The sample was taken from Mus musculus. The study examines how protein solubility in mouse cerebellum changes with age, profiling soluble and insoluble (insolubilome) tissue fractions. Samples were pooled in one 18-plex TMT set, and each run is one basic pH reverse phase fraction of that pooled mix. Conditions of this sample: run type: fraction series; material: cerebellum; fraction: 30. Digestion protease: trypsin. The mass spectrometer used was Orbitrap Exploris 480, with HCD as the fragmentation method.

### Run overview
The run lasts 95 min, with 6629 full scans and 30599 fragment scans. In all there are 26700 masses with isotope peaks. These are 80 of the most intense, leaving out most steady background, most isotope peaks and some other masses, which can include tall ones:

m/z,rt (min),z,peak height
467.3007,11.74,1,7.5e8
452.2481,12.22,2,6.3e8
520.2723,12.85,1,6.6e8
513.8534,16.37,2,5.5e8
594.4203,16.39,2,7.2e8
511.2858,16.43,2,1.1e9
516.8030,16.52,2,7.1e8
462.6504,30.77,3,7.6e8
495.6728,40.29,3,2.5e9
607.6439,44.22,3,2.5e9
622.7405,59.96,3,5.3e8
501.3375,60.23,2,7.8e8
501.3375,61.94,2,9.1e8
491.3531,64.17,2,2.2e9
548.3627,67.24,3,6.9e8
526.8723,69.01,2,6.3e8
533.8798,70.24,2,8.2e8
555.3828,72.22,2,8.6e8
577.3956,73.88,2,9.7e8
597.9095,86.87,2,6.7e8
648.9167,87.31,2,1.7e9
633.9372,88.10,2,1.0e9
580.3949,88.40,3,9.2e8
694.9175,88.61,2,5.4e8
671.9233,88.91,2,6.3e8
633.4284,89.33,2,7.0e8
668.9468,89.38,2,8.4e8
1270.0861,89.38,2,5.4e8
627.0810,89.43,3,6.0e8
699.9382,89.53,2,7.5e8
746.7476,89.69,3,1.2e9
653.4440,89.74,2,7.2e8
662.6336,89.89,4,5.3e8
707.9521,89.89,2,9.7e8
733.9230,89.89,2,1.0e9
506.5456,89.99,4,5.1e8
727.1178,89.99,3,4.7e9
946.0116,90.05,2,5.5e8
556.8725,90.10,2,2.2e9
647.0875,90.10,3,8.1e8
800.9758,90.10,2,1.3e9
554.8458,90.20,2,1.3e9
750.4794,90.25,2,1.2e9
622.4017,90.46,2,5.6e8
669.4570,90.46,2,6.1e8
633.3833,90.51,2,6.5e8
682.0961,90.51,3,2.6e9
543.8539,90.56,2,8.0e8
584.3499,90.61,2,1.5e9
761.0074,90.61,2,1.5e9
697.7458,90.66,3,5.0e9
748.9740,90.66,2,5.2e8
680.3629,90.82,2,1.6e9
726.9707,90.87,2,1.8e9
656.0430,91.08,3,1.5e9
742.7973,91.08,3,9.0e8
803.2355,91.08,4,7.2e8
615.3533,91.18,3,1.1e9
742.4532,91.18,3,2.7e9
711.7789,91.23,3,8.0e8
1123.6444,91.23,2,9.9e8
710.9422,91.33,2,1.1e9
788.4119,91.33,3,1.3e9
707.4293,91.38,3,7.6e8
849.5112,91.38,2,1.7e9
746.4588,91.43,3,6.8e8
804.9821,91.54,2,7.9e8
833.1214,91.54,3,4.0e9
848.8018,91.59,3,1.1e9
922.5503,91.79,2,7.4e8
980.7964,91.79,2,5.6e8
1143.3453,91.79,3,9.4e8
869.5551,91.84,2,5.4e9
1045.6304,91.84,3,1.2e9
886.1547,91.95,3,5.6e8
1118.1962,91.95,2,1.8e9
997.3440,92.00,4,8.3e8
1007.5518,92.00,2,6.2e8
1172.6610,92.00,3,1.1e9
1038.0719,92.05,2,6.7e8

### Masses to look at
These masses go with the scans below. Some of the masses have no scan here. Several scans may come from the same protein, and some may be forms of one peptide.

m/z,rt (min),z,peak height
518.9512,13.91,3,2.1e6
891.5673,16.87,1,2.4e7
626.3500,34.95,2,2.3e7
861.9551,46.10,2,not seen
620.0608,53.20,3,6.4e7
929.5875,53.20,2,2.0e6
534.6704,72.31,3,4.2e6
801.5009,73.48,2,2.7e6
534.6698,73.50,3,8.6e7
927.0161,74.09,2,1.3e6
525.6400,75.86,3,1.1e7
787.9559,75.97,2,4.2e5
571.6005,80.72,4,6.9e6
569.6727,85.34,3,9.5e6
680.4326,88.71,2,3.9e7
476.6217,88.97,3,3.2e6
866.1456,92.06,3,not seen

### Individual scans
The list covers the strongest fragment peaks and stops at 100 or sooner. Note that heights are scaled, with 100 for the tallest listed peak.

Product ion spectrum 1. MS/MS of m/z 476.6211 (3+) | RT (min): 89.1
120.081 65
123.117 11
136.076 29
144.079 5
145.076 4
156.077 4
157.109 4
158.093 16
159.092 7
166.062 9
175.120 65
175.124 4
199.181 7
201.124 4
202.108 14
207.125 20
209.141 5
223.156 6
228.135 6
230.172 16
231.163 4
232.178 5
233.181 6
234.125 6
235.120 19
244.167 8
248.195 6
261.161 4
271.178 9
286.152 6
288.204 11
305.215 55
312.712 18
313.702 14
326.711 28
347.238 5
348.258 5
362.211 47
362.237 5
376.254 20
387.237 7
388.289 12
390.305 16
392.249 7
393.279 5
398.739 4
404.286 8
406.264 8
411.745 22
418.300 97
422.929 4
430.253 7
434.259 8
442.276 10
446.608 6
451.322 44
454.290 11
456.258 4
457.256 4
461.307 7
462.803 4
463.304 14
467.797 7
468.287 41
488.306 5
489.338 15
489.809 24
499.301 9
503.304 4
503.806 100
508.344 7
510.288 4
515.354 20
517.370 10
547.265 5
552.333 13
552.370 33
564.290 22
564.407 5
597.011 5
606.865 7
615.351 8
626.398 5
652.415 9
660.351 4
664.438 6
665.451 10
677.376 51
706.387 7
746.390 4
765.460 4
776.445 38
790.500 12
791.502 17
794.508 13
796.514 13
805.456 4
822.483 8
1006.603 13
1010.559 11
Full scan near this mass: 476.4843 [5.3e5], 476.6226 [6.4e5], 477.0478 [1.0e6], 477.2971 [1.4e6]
Best match: (+304.21)-LPHVLNFQR - confident, 99%
Fragment assignments:
120.081,Imm-F
157.109,y1-H2O+
158.093,y1-NH3+
175.120,y1+
286.152,y2-NH3+
305.215,cleaved tag
326.711,b3++
390.305,a1+
418.300,b1+
457.256,y7++
489.809,b6++
515.354,b2+
547.265,y4-NH3+
564.290,y4+
652.415,b3+
660.351,y5-NH3+
677.376,y5+
776.445,y6+
1010.559,y8+

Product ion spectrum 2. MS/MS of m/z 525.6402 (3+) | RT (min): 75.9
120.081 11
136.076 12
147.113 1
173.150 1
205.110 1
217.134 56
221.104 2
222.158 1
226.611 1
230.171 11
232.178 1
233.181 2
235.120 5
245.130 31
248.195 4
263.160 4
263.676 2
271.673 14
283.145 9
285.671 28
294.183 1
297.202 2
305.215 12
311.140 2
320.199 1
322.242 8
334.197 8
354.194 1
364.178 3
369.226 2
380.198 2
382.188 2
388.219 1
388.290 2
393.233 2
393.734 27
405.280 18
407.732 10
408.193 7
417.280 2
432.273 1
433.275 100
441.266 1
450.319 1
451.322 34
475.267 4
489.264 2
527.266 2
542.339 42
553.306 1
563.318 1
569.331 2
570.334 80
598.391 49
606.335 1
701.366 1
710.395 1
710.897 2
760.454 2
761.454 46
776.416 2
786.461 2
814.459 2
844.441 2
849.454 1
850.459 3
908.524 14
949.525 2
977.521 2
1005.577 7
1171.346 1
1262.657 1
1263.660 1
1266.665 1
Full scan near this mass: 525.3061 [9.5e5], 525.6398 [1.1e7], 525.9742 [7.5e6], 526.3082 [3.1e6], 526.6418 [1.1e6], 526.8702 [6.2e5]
Best match: (+304.21)-QHPFYFK(+304.21) - confident, 99%
Fragment assignments:
120.081,Imm-F
136.076,Imm-Y
217.134,int(PF-CO)
235.120,int(HP)
245.130,int(PF)
283.145,int(FY-CO)
285.671,b2++
305.215,cleaved tag
311.140,int(FY)
334.197,b3++
382.188,int(HPF)
405.280,a1+
407.732,b4++
408.193,int(PFY)
433.275,b1+
451.322,y1+
489.264,b5++
542.339,a2+
553.306,b2-NH3+
570.334,b2+
598.391,y2+
761.454,y3+
786.461,a4+
814.459,b4+
908.524,y4+
949.525,a5+
977.521,b5+
1005.577,y5+

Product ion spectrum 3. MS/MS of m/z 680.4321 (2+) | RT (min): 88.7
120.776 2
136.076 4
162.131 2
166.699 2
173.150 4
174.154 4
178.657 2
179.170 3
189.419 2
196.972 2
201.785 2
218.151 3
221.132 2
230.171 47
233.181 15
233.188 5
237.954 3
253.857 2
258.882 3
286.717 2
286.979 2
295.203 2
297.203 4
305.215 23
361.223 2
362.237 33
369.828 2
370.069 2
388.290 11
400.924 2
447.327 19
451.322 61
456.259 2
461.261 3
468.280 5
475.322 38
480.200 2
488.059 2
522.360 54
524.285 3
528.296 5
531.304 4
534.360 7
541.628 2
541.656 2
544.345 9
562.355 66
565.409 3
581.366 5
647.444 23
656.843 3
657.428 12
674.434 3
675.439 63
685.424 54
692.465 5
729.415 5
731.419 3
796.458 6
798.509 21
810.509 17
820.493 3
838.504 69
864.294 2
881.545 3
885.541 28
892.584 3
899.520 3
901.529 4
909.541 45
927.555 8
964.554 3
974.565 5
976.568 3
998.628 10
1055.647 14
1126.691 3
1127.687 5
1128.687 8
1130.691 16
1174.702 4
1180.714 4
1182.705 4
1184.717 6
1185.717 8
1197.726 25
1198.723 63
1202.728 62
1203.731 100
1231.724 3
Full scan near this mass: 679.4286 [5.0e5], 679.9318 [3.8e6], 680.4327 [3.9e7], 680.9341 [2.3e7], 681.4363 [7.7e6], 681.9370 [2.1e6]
Best match: (+304.21)-GLSLYAK(+304.21) - confident, 99%
Fragment assignments:
136.076,Imm-Y
305.215,cleaved tag
362.237,b1+
447.327,a2+
451.322,y1+
475.322,b2+
522.360,y2+
534.360,a3+
544.345,b3-H2O+
562.355,b3+
647.444,a4+
657.428,b4-H2O+
675.439,b4+
685.424,y3+
798.509,y4+
810.509,a5+
820.493,b5-H2O+
838.504,b5+
881.545,a6+
885.541,y5+
909.541,b6+
998.628,y6+

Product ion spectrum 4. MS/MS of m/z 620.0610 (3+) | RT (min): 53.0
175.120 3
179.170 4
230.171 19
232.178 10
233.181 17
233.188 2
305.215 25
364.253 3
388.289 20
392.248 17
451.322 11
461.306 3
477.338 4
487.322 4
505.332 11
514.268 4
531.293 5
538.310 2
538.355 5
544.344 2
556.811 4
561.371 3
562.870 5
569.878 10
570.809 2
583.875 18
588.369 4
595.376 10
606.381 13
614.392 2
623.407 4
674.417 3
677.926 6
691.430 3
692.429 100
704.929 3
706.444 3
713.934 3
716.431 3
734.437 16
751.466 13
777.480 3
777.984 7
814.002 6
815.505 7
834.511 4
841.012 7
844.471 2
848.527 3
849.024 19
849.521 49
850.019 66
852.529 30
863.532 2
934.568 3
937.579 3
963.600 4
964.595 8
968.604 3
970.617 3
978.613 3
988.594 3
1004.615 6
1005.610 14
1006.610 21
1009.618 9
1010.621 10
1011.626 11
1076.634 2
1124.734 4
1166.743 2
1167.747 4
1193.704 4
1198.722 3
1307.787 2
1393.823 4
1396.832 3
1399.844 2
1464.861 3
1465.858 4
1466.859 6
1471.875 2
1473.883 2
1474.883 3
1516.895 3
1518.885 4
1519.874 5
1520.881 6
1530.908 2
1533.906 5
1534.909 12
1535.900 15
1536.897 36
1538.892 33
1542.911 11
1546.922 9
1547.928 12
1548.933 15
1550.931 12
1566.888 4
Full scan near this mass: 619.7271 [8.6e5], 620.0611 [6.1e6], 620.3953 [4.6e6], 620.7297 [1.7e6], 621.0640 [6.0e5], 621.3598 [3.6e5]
Best match: (+304.21)-SLTQK(+304.21)PGSK(+304.21) - confident, 99%
Fragment assignments:
305.215,cleaved tag
364.253,a1+
392.248,b1+
451.322,y1+
477.338,a2+
487.322,b2-H2O+
505.332,b2+
538.355,y2+
562.870,y5++
583.875,b5++
588.369,b3-H2O+
595.376,y3+
606.381,b3+
674.417,y4-H2O+
692.429,y4+
706.444,a4+
716.431,b4-H2O+
734.437,b4+
1124.734,y5+
1166.743,b5+

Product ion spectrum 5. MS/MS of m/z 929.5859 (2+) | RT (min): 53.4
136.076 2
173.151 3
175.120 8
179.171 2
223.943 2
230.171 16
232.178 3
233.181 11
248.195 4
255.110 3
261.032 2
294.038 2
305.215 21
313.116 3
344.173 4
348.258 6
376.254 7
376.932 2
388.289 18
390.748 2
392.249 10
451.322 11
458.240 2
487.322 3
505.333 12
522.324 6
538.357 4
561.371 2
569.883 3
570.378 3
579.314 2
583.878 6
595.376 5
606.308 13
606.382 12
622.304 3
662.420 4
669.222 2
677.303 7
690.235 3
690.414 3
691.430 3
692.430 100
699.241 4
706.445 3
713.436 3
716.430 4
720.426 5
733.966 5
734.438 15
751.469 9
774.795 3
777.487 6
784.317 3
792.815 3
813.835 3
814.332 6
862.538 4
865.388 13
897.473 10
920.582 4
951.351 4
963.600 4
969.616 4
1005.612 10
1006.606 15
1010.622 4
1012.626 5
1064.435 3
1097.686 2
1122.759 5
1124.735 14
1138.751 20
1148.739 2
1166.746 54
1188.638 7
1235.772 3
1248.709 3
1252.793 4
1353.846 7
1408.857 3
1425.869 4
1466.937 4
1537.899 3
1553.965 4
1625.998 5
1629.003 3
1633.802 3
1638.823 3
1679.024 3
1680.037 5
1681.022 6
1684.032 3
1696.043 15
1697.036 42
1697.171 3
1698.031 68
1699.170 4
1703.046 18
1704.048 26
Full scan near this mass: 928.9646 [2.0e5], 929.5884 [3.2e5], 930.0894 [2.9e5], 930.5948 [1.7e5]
The same neutral mass as scan 4, in a different charge state and at about the same time. Shared peaks include that scan's b4+, b5+, b5++, y1+, y2+, y3+, y4+ and y5+.
Best match: (+304.21)-SLTQK(+304.21)PGSK(+304.21) - confident, 99%
Fragment assignments:
305.215,cleaved tag
392.249,b1+
451.322,y1+
487.322,b2-H2O+
505.333,b2+
538.357,y2+
583.878,b5++
595.376,y3+
606.382,b3+
662.420,int(TQK(+304.21))
692.430,y4+
706.445,a4+
716.430,b4-H2O+
733.966,y8++
734.438,b4+
920.582,precursor-H2O++
1124.735,y5+
1138.751,a5+
1148.739,b5-H2O+
1166.746,b5+
1235.772,y6-NH3+
1252.793,y6+
1353.846,y7+
1466.937,y8+

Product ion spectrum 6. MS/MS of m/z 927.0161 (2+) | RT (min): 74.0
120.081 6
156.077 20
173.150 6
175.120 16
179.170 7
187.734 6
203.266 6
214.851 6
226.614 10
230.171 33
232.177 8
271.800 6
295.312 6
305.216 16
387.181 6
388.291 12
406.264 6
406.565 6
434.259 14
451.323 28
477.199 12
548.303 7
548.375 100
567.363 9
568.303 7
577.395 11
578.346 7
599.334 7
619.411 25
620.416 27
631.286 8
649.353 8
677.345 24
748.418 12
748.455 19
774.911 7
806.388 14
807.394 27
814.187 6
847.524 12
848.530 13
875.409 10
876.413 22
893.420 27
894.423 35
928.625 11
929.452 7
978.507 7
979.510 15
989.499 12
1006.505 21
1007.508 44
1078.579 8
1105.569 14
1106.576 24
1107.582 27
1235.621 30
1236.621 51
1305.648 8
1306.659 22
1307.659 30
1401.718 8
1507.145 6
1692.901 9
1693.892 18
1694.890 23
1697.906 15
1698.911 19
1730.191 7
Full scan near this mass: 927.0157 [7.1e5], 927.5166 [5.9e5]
Best match: (+304.21)-ENEESIVEAPK(+304.21) - confident, 99%
Fragment assignments:
305.216,cleaved tag
406.264,a1+
434.259,b1+
451.323,y1+
548.303,b2+
548.375,y2+
619.411,y3+
649.353,a3+
677.345,b3+
748.455,y4+
806.388,b4+
847.524,y5+
875.409,b5-H2O+
893.420,b5+
978.507,a6+
1006.505,b6+
1105.569,b7+
1305.648,b9+

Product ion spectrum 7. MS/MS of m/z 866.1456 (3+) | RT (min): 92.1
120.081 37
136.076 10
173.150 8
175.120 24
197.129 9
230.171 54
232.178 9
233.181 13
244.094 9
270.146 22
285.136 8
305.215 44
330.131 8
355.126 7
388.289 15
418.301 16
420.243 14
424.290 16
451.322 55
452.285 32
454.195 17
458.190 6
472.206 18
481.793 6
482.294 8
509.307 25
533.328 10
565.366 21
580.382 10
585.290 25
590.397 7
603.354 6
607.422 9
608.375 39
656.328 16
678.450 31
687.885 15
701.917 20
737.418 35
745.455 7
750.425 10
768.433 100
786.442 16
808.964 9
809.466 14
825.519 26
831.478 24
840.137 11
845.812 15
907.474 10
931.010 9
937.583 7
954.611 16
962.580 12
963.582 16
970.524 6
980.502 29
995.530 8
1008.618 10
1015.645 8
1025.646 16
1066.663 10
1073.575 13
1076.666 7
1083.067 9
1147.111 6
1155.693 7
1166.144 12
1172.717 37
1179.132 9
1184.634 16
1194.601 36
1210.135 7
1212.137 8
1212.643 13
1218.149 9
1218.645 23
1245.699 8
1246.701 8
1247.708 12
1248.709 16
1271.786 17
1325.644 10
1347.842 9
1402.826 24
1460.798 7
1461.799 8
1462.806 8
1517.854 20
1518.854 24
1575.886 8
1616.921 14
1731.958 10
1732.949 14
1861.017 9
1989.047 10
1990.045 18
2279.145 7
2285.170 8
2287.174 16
Best match: (+304.21)-FGVEQDVDMVFASFIRK(+304.21) - confident, 99%
Fragment assignments:
120.081,Imm-F
305.215,cleaved tag
330.131,int(DVD)
424.290,a1+
451.322,y1+
452.285,b1+
458.190,int(QDVD)
472.206,int(VEQD)
509.307,b2+
580.382,a3+
590.397,y2-NH3+
607.422,y2+
608.375,b3+
701.917,y9++
737.418,b4+
750.425,y10-H2O++
808.964,y11++
809.466,y11++ M+1
937.583,y5-NH3+
954.611,y5+
980.502,b6+
1008.618,y6-NH3+
1025.646,y6+
1155.693,y7-NH3+
1172.717,y7+
1194.601,b8+
1271.786,y8+
1325.644,b9+
1402.826,y9+
1517.854,y10+
1518.854,y10+ M+1
1616.921,y11+
1731.958,y12+
1732.949,y12+ M+1
1989.047,y14+
1990.045,y14+ M+1

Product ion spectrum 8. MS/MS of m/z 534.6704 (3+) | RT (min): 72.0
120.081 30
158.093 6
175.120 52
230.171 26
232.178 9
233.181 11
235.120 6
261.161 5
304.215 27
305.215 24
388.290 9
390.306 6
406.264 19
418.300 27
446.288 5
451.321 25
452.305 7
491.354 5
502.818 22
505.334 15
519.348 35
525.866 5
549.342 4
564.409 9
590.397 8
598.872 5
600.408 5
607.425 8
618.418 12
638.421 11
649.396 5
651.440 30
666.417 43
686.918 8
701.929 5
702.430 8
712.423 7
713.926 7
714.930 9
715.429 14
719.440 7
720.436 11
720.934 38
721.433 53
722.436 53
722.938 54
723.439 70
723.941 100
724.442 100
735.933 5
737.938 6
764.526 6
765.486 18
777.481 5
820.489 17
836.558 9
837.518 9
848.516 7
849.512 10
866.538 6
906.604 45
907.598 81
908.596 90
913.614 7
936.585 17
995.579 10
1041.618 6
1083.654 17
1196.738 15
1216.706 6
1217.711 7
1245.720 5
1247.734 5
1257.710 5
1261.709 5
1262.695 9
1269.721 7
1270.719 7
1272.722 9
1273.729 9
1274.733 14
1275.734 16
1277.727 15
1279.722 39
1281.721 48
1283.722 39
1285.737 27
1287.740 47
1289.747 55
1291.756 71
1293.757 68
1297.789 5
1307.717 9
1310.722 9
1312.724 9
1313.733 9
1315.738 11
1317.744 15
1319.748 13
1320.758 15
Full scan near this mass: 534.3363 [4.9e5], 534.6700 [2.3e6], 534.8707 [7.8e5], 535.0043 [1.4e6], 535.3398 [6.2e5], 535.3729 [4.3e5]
Best match: (+304.21)-TLFVTEK(+304.21)R - confident, 99%
Fragment assignments:
120.081,Imm-F
158.093,y1-NH3+
175.120,y1+
304.215,y2++
305.215,cleaved tag
406.264,b1+
491.354,a2+
519.348,b2+
590.397,y2-NH3+
598.872,y7++
607.425,y2+
638.421,a3+
666.417,b3+
719.440,y3-NH3+
765.486,b4+
820.489,y4-NH3+
837.518,y4+
848.516,b5-H2O+
866.538,b5+
936.585,y5+
995.579,b6+
1083.654,y6+
1196.738,y7+

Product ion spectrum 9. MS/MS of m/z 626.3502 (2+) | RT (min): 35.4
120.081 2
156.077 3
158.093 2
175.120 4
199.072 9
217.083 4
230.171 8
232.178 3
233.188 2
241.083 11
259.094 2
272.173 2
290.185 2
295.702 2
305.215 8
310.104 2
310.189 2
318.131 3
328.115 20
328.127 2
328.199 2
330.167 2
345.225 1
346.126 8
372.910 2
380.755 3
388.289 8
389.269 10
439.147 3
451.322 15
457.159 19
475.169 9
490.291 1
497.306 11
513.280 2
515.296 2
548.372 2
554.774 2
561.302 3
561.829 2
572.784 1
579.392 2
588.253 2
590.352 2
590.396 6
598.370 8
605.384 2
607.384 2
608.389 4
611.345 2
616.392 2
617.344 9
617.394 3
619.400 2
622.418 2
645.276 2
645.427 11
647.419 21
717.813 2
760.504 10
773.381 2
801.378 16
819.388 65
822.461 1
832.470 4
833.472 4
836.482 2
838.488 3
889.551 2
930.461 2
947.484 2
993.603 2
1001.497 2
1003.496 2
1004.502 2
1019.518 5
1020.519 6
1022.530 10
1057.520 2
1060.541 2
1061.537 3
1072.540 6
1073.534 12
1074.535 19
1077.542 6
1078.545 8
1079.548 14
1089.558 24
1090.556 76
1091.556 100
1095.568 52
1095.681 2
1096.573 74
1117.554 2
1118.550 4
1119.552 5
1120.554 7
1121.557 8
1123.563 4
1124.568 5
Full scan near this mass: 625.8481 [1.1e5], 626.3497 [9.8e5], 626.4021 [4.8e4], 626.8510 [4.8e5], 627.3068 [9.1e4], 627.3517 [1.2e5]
Best match: (+42.01)-SESELGRK(+304.21) - confident, 99%
Fragment assignments:
241.083,b2-H2O+
259.094,b2+
305.215,cleaved tag
318.131,a3+
328.115,b3-H2O+
330.167,int(SEL)
346.126,b3+
380.755,y4-NH3++
389.269,y4++
451.322,y1+
457.159,b4-H2O+
475.169,b4+
497.306,y6++
561.829,y7++
588.253,b5+
590.396,y2-NH3+
617.344,precursor-H2O++
645.276,b6+
647.419,y3-NH3+
760.504,y4-NH3+
773.381,a7+
801.378,b7+
889.551,y5-NH3+
993.603,y6+

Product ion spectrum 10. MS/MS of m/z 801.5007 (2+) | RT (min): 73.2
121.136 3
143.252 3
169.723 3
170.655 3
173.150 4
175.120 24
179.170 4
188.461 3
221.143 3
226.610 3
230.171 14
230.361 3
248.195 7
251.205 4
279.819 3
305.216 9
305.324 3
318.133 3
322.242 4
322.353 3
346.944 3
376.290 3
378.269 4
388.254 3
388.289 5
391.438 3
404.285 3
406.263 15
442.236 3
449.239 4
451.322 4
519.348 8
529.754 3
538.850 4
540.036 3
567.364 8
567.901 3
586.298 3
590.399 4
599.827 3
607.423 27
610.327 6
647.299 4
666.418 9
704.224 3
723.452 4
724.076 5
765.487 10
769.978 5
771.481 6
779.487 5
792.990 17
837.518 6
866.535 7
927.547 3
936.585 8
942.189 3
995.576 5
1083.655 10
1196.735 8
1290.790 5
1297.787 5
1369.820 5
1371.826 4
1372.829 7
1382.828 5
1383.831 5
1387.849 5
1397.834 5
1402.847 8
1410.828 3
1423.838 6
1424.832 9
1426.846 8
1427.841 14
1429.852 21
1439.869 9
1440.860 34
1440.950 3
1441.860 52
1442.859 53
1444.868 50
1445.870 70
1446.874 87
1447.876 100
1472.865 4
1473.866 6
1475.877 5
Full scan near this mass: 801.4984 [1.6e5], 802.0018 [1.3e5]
Same neutral mass as scan 8, at another charge. The peaks in common include scan 8's b5+, b6+, y1+, y2+, y4+, y5+, y6+ and y7+.
Best match: (+304.21)-TLFVTEK(+304.21)R - confident, 99%
Fragment assignments:
175.120,y1+
305.216,cleaved tag
378.269,a1+
406.263,b1+
519.348,b2+
590.399,y2-NH3+
607.423,y2+
666.418,b3+
765.487,b4+
792.990,precursor-NH3++
837.518,y4+
866.535,b5+
936.585,y5+
995.576,b6+
1083.655,y6+
1196.735,y7+

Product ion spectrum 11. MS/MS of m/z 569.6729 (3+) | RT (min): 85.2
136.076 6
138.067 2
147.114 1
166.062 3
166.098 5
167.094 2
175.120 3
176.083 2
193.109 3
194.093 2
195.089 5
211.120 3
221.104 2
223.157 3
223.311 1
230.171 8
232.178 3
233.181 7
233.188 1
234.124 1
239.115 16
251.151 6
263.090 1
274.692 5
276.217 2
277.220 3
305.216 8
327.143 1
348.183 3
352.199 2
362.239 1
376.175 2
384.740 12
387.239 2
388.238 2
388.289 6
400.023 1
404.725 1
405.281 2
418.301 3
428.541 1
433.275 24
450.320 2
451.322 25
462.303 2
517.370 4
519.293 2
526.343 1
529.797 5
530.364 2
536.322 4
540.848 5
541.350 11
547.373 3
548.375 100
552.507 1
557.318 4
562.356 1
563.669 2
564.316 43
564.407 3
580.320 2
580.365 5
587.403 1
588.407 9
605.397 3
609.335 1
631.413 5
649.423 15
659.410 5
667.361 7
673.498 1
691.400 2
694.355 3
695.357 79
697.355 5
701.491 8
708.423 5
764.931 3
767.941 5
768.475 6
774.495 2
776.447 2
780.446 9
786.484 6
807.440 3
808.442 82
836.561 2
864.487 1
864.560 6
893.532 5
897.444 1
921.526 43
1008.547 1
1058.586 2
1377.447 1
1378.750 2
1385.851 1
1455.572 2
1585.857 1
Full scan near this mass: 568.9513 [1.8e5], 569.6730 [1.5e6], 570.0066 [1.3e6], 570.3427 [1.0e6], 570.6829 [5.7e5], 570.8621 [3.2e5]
Best match: (+304.21)-QMMLIHTPK(+304.21) - confident, 99%
Fragment assignments:
211.120,int(HT-CO)
221.104,int(HT-H2O)
223.157,int(IH-CO)
239.115,int(HT)
251.151,int(IH)
263.090,int(MM)
274.692,y2++
305.216,cleaved tag
352.199,int(IHT)
376.175,int(MML)
384.740,y4-H2O++
405.281,a1+
433.275,b1+
451.322,y1+
529.797,b6++
530.364,y2-H2O+
536.322,a2+
548.375,y2+
563.669,precursor-H2O+++
564.316,b2+
580.320,b7++
631.413,y3-H2O+
649.423,y3+
667.361,a3+
695.357,b3+
768.475,y4-H2O+
780.446,a4+
786.484,y4+
808.442,b4+
893.532,a5+
921.526,b5+
1058.586,b6+

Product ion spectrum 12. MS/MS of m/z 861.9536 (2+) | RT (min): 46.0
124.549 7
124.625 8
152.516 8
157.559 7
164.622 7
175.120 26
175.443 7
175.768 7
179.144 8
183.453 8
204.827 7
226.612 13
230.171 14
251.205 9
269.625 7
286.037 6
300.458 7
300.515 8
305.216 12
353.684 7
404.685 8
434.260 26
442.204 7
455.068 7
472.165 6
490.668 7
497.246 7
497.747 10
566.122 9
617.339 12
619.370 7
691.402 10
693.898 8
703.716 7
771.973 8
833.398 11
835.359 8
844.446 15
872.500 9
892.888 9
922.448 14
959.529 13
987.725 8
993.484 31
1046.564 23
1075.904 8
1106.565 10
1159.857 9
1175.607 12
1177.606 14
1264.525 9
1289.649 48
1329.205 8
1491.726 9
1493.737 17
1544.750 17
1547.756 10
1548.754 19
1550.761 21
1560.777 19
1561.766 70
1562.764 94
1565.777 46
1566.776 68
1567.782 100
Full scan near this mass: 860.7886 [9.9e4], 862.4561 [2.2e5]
Best match: (+304.21)-EGGESSAALATAQAR - confident, 99%
Fragment assignments:
175.120,y1+
305.216,cleaved tag
434.260,b1+
617.339,y6+
833.398,b6-H2O+
872.500,y9+
922.448,b7+
959.529,y10+
993.484,b8+
1046.564,y11+
1106.565,b9+
1175.607,y12+
1177.606,b10+
1289.649,y14+

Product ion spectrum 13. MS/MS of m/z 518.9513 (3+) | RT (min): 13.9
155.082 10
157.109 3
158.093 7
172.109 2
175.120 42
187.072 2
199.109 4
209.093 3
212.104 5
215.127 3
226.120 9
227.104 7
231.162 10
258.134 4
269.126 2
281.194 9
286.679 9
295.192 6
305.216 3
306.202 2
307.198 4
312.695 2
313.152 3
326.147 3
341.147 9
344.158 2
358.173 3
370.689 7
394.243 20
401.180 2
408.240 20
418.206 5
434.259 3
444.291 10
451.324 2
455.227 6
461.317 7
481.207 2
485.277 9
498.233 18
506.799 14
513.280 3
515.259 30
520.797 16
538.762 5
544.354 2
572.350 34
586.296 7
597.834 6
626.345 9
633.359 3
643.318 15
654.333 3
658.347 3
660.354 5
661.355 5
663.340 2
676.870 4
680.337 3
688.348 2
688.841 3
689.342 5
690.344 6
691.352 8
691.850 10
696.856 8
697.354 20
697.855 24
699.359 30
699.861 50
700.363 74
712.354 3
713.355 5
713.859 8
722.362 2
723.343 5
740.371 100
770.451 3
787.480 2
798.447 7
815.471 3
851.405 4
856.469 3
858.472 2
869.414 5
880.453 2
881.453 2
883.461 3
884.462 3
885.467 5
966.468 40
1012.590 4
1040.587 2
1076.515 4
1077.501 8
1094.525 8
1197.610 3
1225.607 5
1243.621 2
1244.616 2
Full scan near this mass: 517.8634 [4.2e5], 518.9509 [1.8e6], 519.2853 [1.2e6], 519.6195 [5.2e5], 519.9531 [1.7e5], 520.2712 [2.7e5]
Best match: (+304.21)-RQPEPGAPGGER - confident, 99%
Fragment assignments:
155.082,int(PG)
157.109,y1-H2O+
158.093,y1-NH3+
175.120,y1+
187.072,int(GE)
199.109,int(PE-CO)
209.093,int(PE-H2O)
212.104,int(PGG)
226.120,int(QP)
227.104,int(PE)
231.162,b1++
258.134,y5++
286.679,b2-NH3++
295.192,b2++
305.216,cleaved tag
341.147,int(PGGE)
344.158,y3-NH3+
370.689,y8++
401.180,y4-NH3+
408.240,b4++
418.206,y4+
461.317,b1+
485.277,b6++
498.233,y5-NH3+
513.280,precursor-NH3+++
515.259,y5+
520.797,b7++
538.762,y11-H2O++
572.350,b2-NH3+
586.296,y6+
597.834,b9++
626.345,b10++
643.318,y7+
722.362,y8-H2O+
723.343,y8-NH3+
740.371,y8+
787.480,a4+
798.447,b4-NH3+
815.471,b4+
851.405,y9-H2O+
869.414,y9+
966.468,y10+
1012.590,a7+
1040.587,b7+
1076.515,y11-H2O+
1077.501,y11-NH3+
1094.525,y11+

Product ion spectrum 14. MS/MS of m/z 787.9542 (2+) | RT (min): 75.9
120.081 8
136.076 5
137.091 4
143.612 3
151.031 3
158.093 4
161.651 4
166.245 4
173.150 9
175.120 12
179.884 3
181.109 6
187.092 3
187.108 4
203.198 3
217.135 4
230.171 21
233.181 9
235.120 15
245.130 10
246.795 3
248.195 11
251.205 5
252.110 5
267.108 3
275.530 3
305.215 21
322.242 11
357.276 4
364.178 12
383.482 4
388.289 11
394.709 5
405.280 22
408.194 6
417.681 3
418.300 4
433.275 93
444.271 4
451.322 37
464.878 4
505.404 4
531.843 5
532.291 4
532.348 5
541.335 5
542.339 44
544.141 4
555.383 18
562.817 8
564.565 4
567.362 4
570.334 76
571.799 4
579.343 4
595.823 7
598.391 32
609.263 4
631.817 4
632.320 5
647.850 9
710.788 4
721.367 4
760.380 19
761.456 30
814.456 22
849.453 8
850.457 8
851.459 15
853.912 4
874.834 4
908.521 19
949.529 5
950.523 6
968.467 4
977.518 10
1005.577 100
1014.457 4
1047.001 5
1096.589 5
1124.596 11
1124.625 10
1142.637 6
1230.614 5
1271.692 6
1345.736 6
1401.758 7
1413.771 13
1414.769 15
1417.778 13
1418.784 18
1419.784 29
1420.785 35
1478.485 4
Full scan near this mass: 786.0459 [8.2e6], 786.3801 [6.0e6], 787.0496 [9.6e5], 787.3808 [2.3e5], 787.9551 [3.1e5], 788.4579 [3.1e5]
Same neutral mass as scan 2, at another charge and at about the same time. Recurring here: that scan's b2+, b4+, b5+, y1+, y2+, y3+, y4+ and y5+.
Best match: (+304.21)-QHPFYFK(+304.21) - confident, 99%
Fragment assignments:
120.081,Imm-F
136.076,Imm-Y
217.135,int(PF-CO)
235.120,int(HP)
245.130,int(PF)
305.215,cleaved tag
405.280,a1+
408.194,int(PFY)
433.275,b1+
451.322,y1+
542.339,a2+
570.334,b2+
598.391,y2+
761.456,y3+
814.456,b4+
908.521,y4+
949.529,a5+
977.518,b5+
1005.577,y5+
1096.589,a6+
1124.596,b6+
1142.637,y6+

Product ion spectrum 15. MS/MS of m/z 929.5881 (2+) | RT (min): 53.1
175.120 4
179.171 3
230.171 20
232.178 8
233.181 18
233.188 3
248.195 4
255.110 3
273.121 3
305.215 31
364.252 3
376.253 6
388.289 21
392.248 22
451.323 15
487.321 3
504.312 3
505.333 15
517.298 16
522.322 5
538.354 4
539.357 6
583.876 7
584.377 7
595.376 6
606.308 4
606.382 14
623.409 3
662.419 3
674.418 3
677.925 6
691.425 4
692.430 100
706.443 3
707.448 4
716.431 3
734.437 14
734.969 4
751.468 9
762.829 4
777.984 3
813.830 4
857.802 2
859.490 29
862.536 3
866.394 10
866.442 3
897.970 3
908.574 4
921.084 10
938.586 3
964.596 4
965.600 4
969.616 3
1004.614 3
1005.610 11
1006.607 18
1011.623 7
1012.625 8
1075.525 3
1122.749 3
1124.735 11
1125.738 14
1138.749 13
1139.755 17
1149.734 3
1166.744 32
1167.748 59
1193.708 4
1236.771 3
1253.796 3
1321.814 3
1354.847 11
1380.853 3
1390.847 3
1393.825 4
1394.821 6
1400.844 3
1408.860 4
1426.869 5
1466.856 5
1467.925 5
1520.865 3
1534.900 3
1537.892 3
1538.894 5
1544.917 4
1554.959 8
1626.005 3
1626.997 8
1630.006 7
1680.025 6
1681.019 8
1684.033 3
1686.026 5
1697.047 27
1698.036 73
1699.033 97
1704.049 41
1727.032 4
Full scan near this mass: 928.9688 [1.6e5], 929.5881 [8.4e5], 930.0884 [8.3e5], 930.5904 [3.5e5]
Same neutral mass as scan 4, in a different charge state and at about the same time. The peaks in common include that scan's b4+, b5+, b5++, y1+, y2+, y3+, y4+ and y5+.
Best match: (+304.21)-SLTQK(+304.21)PGSK(+304.21) - confident, 99%
Fragment assignments:
305.215,cleaved tag
364.252,a1+
392.248,b1+
451.323,y1+
487.321,b2-H2O+
505.333,b2+
538.354,y2+
583.876,b5++
584.377,b5++ M+1
595.376,y3+
606.382,b3+
662.419,int(TQK(+304.21))
674.418,y4-H2O+
692.430,y4+
706.443,a4+
716.431,b4-H2O+
734.437,b4+
1124.735,y5+
1125.738,y5+ M+1
1138.749,a5+
1139.755,a5+ M+1
1166.744,b5+

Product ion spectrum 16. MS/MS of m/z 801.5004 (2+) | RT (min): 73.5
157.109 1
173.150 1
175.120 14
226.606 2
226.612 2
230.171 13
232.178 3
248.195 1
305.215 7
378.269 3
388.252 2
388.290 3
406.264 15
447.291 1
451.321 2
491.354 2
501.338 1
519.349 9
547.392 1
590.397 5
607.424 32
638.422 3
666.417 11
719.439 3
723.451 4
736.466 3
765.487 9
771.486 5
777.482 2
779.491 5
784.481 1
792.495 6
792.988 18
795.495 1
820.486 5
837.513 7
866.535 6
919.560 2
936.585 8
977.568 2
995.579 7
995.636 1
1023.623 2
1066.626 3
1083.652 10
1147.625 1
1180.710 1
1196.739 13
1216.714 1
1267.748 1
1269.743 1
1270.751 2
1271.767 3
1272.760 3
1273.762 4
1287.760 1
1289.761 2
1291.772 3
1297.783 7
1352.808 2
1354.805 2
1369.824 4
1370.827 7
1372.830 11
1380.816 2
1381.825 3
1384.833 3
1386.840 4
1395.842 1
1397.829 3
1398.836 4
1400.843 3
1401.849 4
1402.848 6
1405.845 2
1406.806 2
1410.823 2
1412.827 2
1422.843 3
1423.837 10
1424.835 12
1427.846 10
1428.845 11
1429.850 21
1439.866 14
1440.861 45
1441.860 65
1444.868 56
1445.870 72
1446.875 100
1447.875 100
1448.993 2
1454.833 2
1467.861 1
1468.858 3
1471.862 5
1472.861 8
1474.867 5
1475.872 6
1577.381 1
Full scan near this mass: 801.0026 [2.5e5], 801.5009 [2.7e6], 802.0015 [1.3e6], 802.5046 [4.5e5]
Same precursor as scan 10 and at about the same time. Recurring here: scan 10's b5+, b6+, y1+, y2+, y4+, y5+, y6+ and y7+.
Best match: (+304.21)-TLFVTEK(+304.21)R - confident, 99%
Fragment assignments:
157.109,y1-H2O+
175.120,y1+
305.215,cleaved tag
378.269,a1+
406.264,b1+
491.354,a2+
501.338,b2-H2O+
519.349,b2+
590.397,y2-NH3+
607.424,y2+
638.422,a3+
666.417,b3+
719.439,y3-NH3+
736.466,y3+
765.487,b4+
792.495,precursor-H2O++
792.988,precursor-NH3++
820.486,y4-NH3+
837.513,y4+
866.535,b5+
919.560,y5-NH3+
936.585,y5+
977.568,b6-H2O+
995.579,b6+
1066.626,y6-NH3+
1083.652,y6+
1196.739,y7+

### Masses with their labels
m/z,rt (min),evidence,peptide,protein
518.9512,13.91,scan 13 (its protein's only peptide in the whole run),(+304.21)-RQPEPGAPGGER,Slc2a13 (rests on one peptide)
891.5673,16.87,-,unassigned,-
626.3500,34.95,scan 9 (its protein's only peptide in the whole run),(+42.01)-SESELGRK(+304.21),Micos10 (rests on one peptide)
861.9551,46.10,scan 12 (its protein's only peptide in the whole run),(+304.21)-EGGESSAALATAQAR,Ttc32 (rests on one peptide)
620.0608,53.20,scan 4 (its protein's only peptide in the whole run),(+304.21)-SLTQK(+304.21)PGSK(+304.21),Rims1 (rests on one peptide)
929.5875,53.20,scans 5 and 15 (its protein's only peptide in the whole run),(+304.21)-SLTQK(+304.21)PGSK(+304.21),Rims1 (rests on one peptide)
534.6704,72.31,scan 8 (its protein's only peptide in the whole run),(+304.21)-TLFVTEK(+304.21)R,Sfxn5 (rests on one peptide)
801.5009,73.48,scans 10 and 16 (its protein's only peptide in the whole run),(+304.21)-TLFVTEK(+304.21)R,Sfxn5 (rests on one peptide)
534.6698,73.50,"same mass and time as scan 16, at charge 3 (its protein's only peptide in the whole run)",(+304.21)-TLFVTEK(+304.21)R,Sfxn5 (rests on one peptide)
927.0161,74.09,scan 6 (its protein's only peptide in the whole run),(+304.21)-ENEESIVEAPK(+304.21),Gprasp1 (rests on one peptide)
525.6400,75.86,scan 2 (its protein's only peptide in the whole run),(+304.21)-QHPFYFK(+304.21),Naa15 (rests on one peptide)
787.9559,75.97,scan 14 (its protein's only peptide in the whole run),(+304.21)-QHPFYFK(+304.21),Naa15 (rests on one peptide)
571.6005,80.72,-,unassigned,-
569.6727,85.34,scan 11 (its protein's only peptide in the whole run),(+304.21)-QMMLIHTPK(+304.21),Mtatp6 (rests on one peptide)
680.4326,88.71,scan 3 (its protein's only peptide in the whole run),(+304.21)-GLSLYAK(+304.21),Orm1 (rests on one peptide)
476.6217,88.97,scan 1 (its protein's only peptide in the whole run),(+304.21)-LPHVLNFQR,Cgnl1 (rests on one peptide)
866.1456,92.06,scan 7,(+304.21)-FGVEQDVDMVFASFIRK(+304.21),Pkm (or a close relative)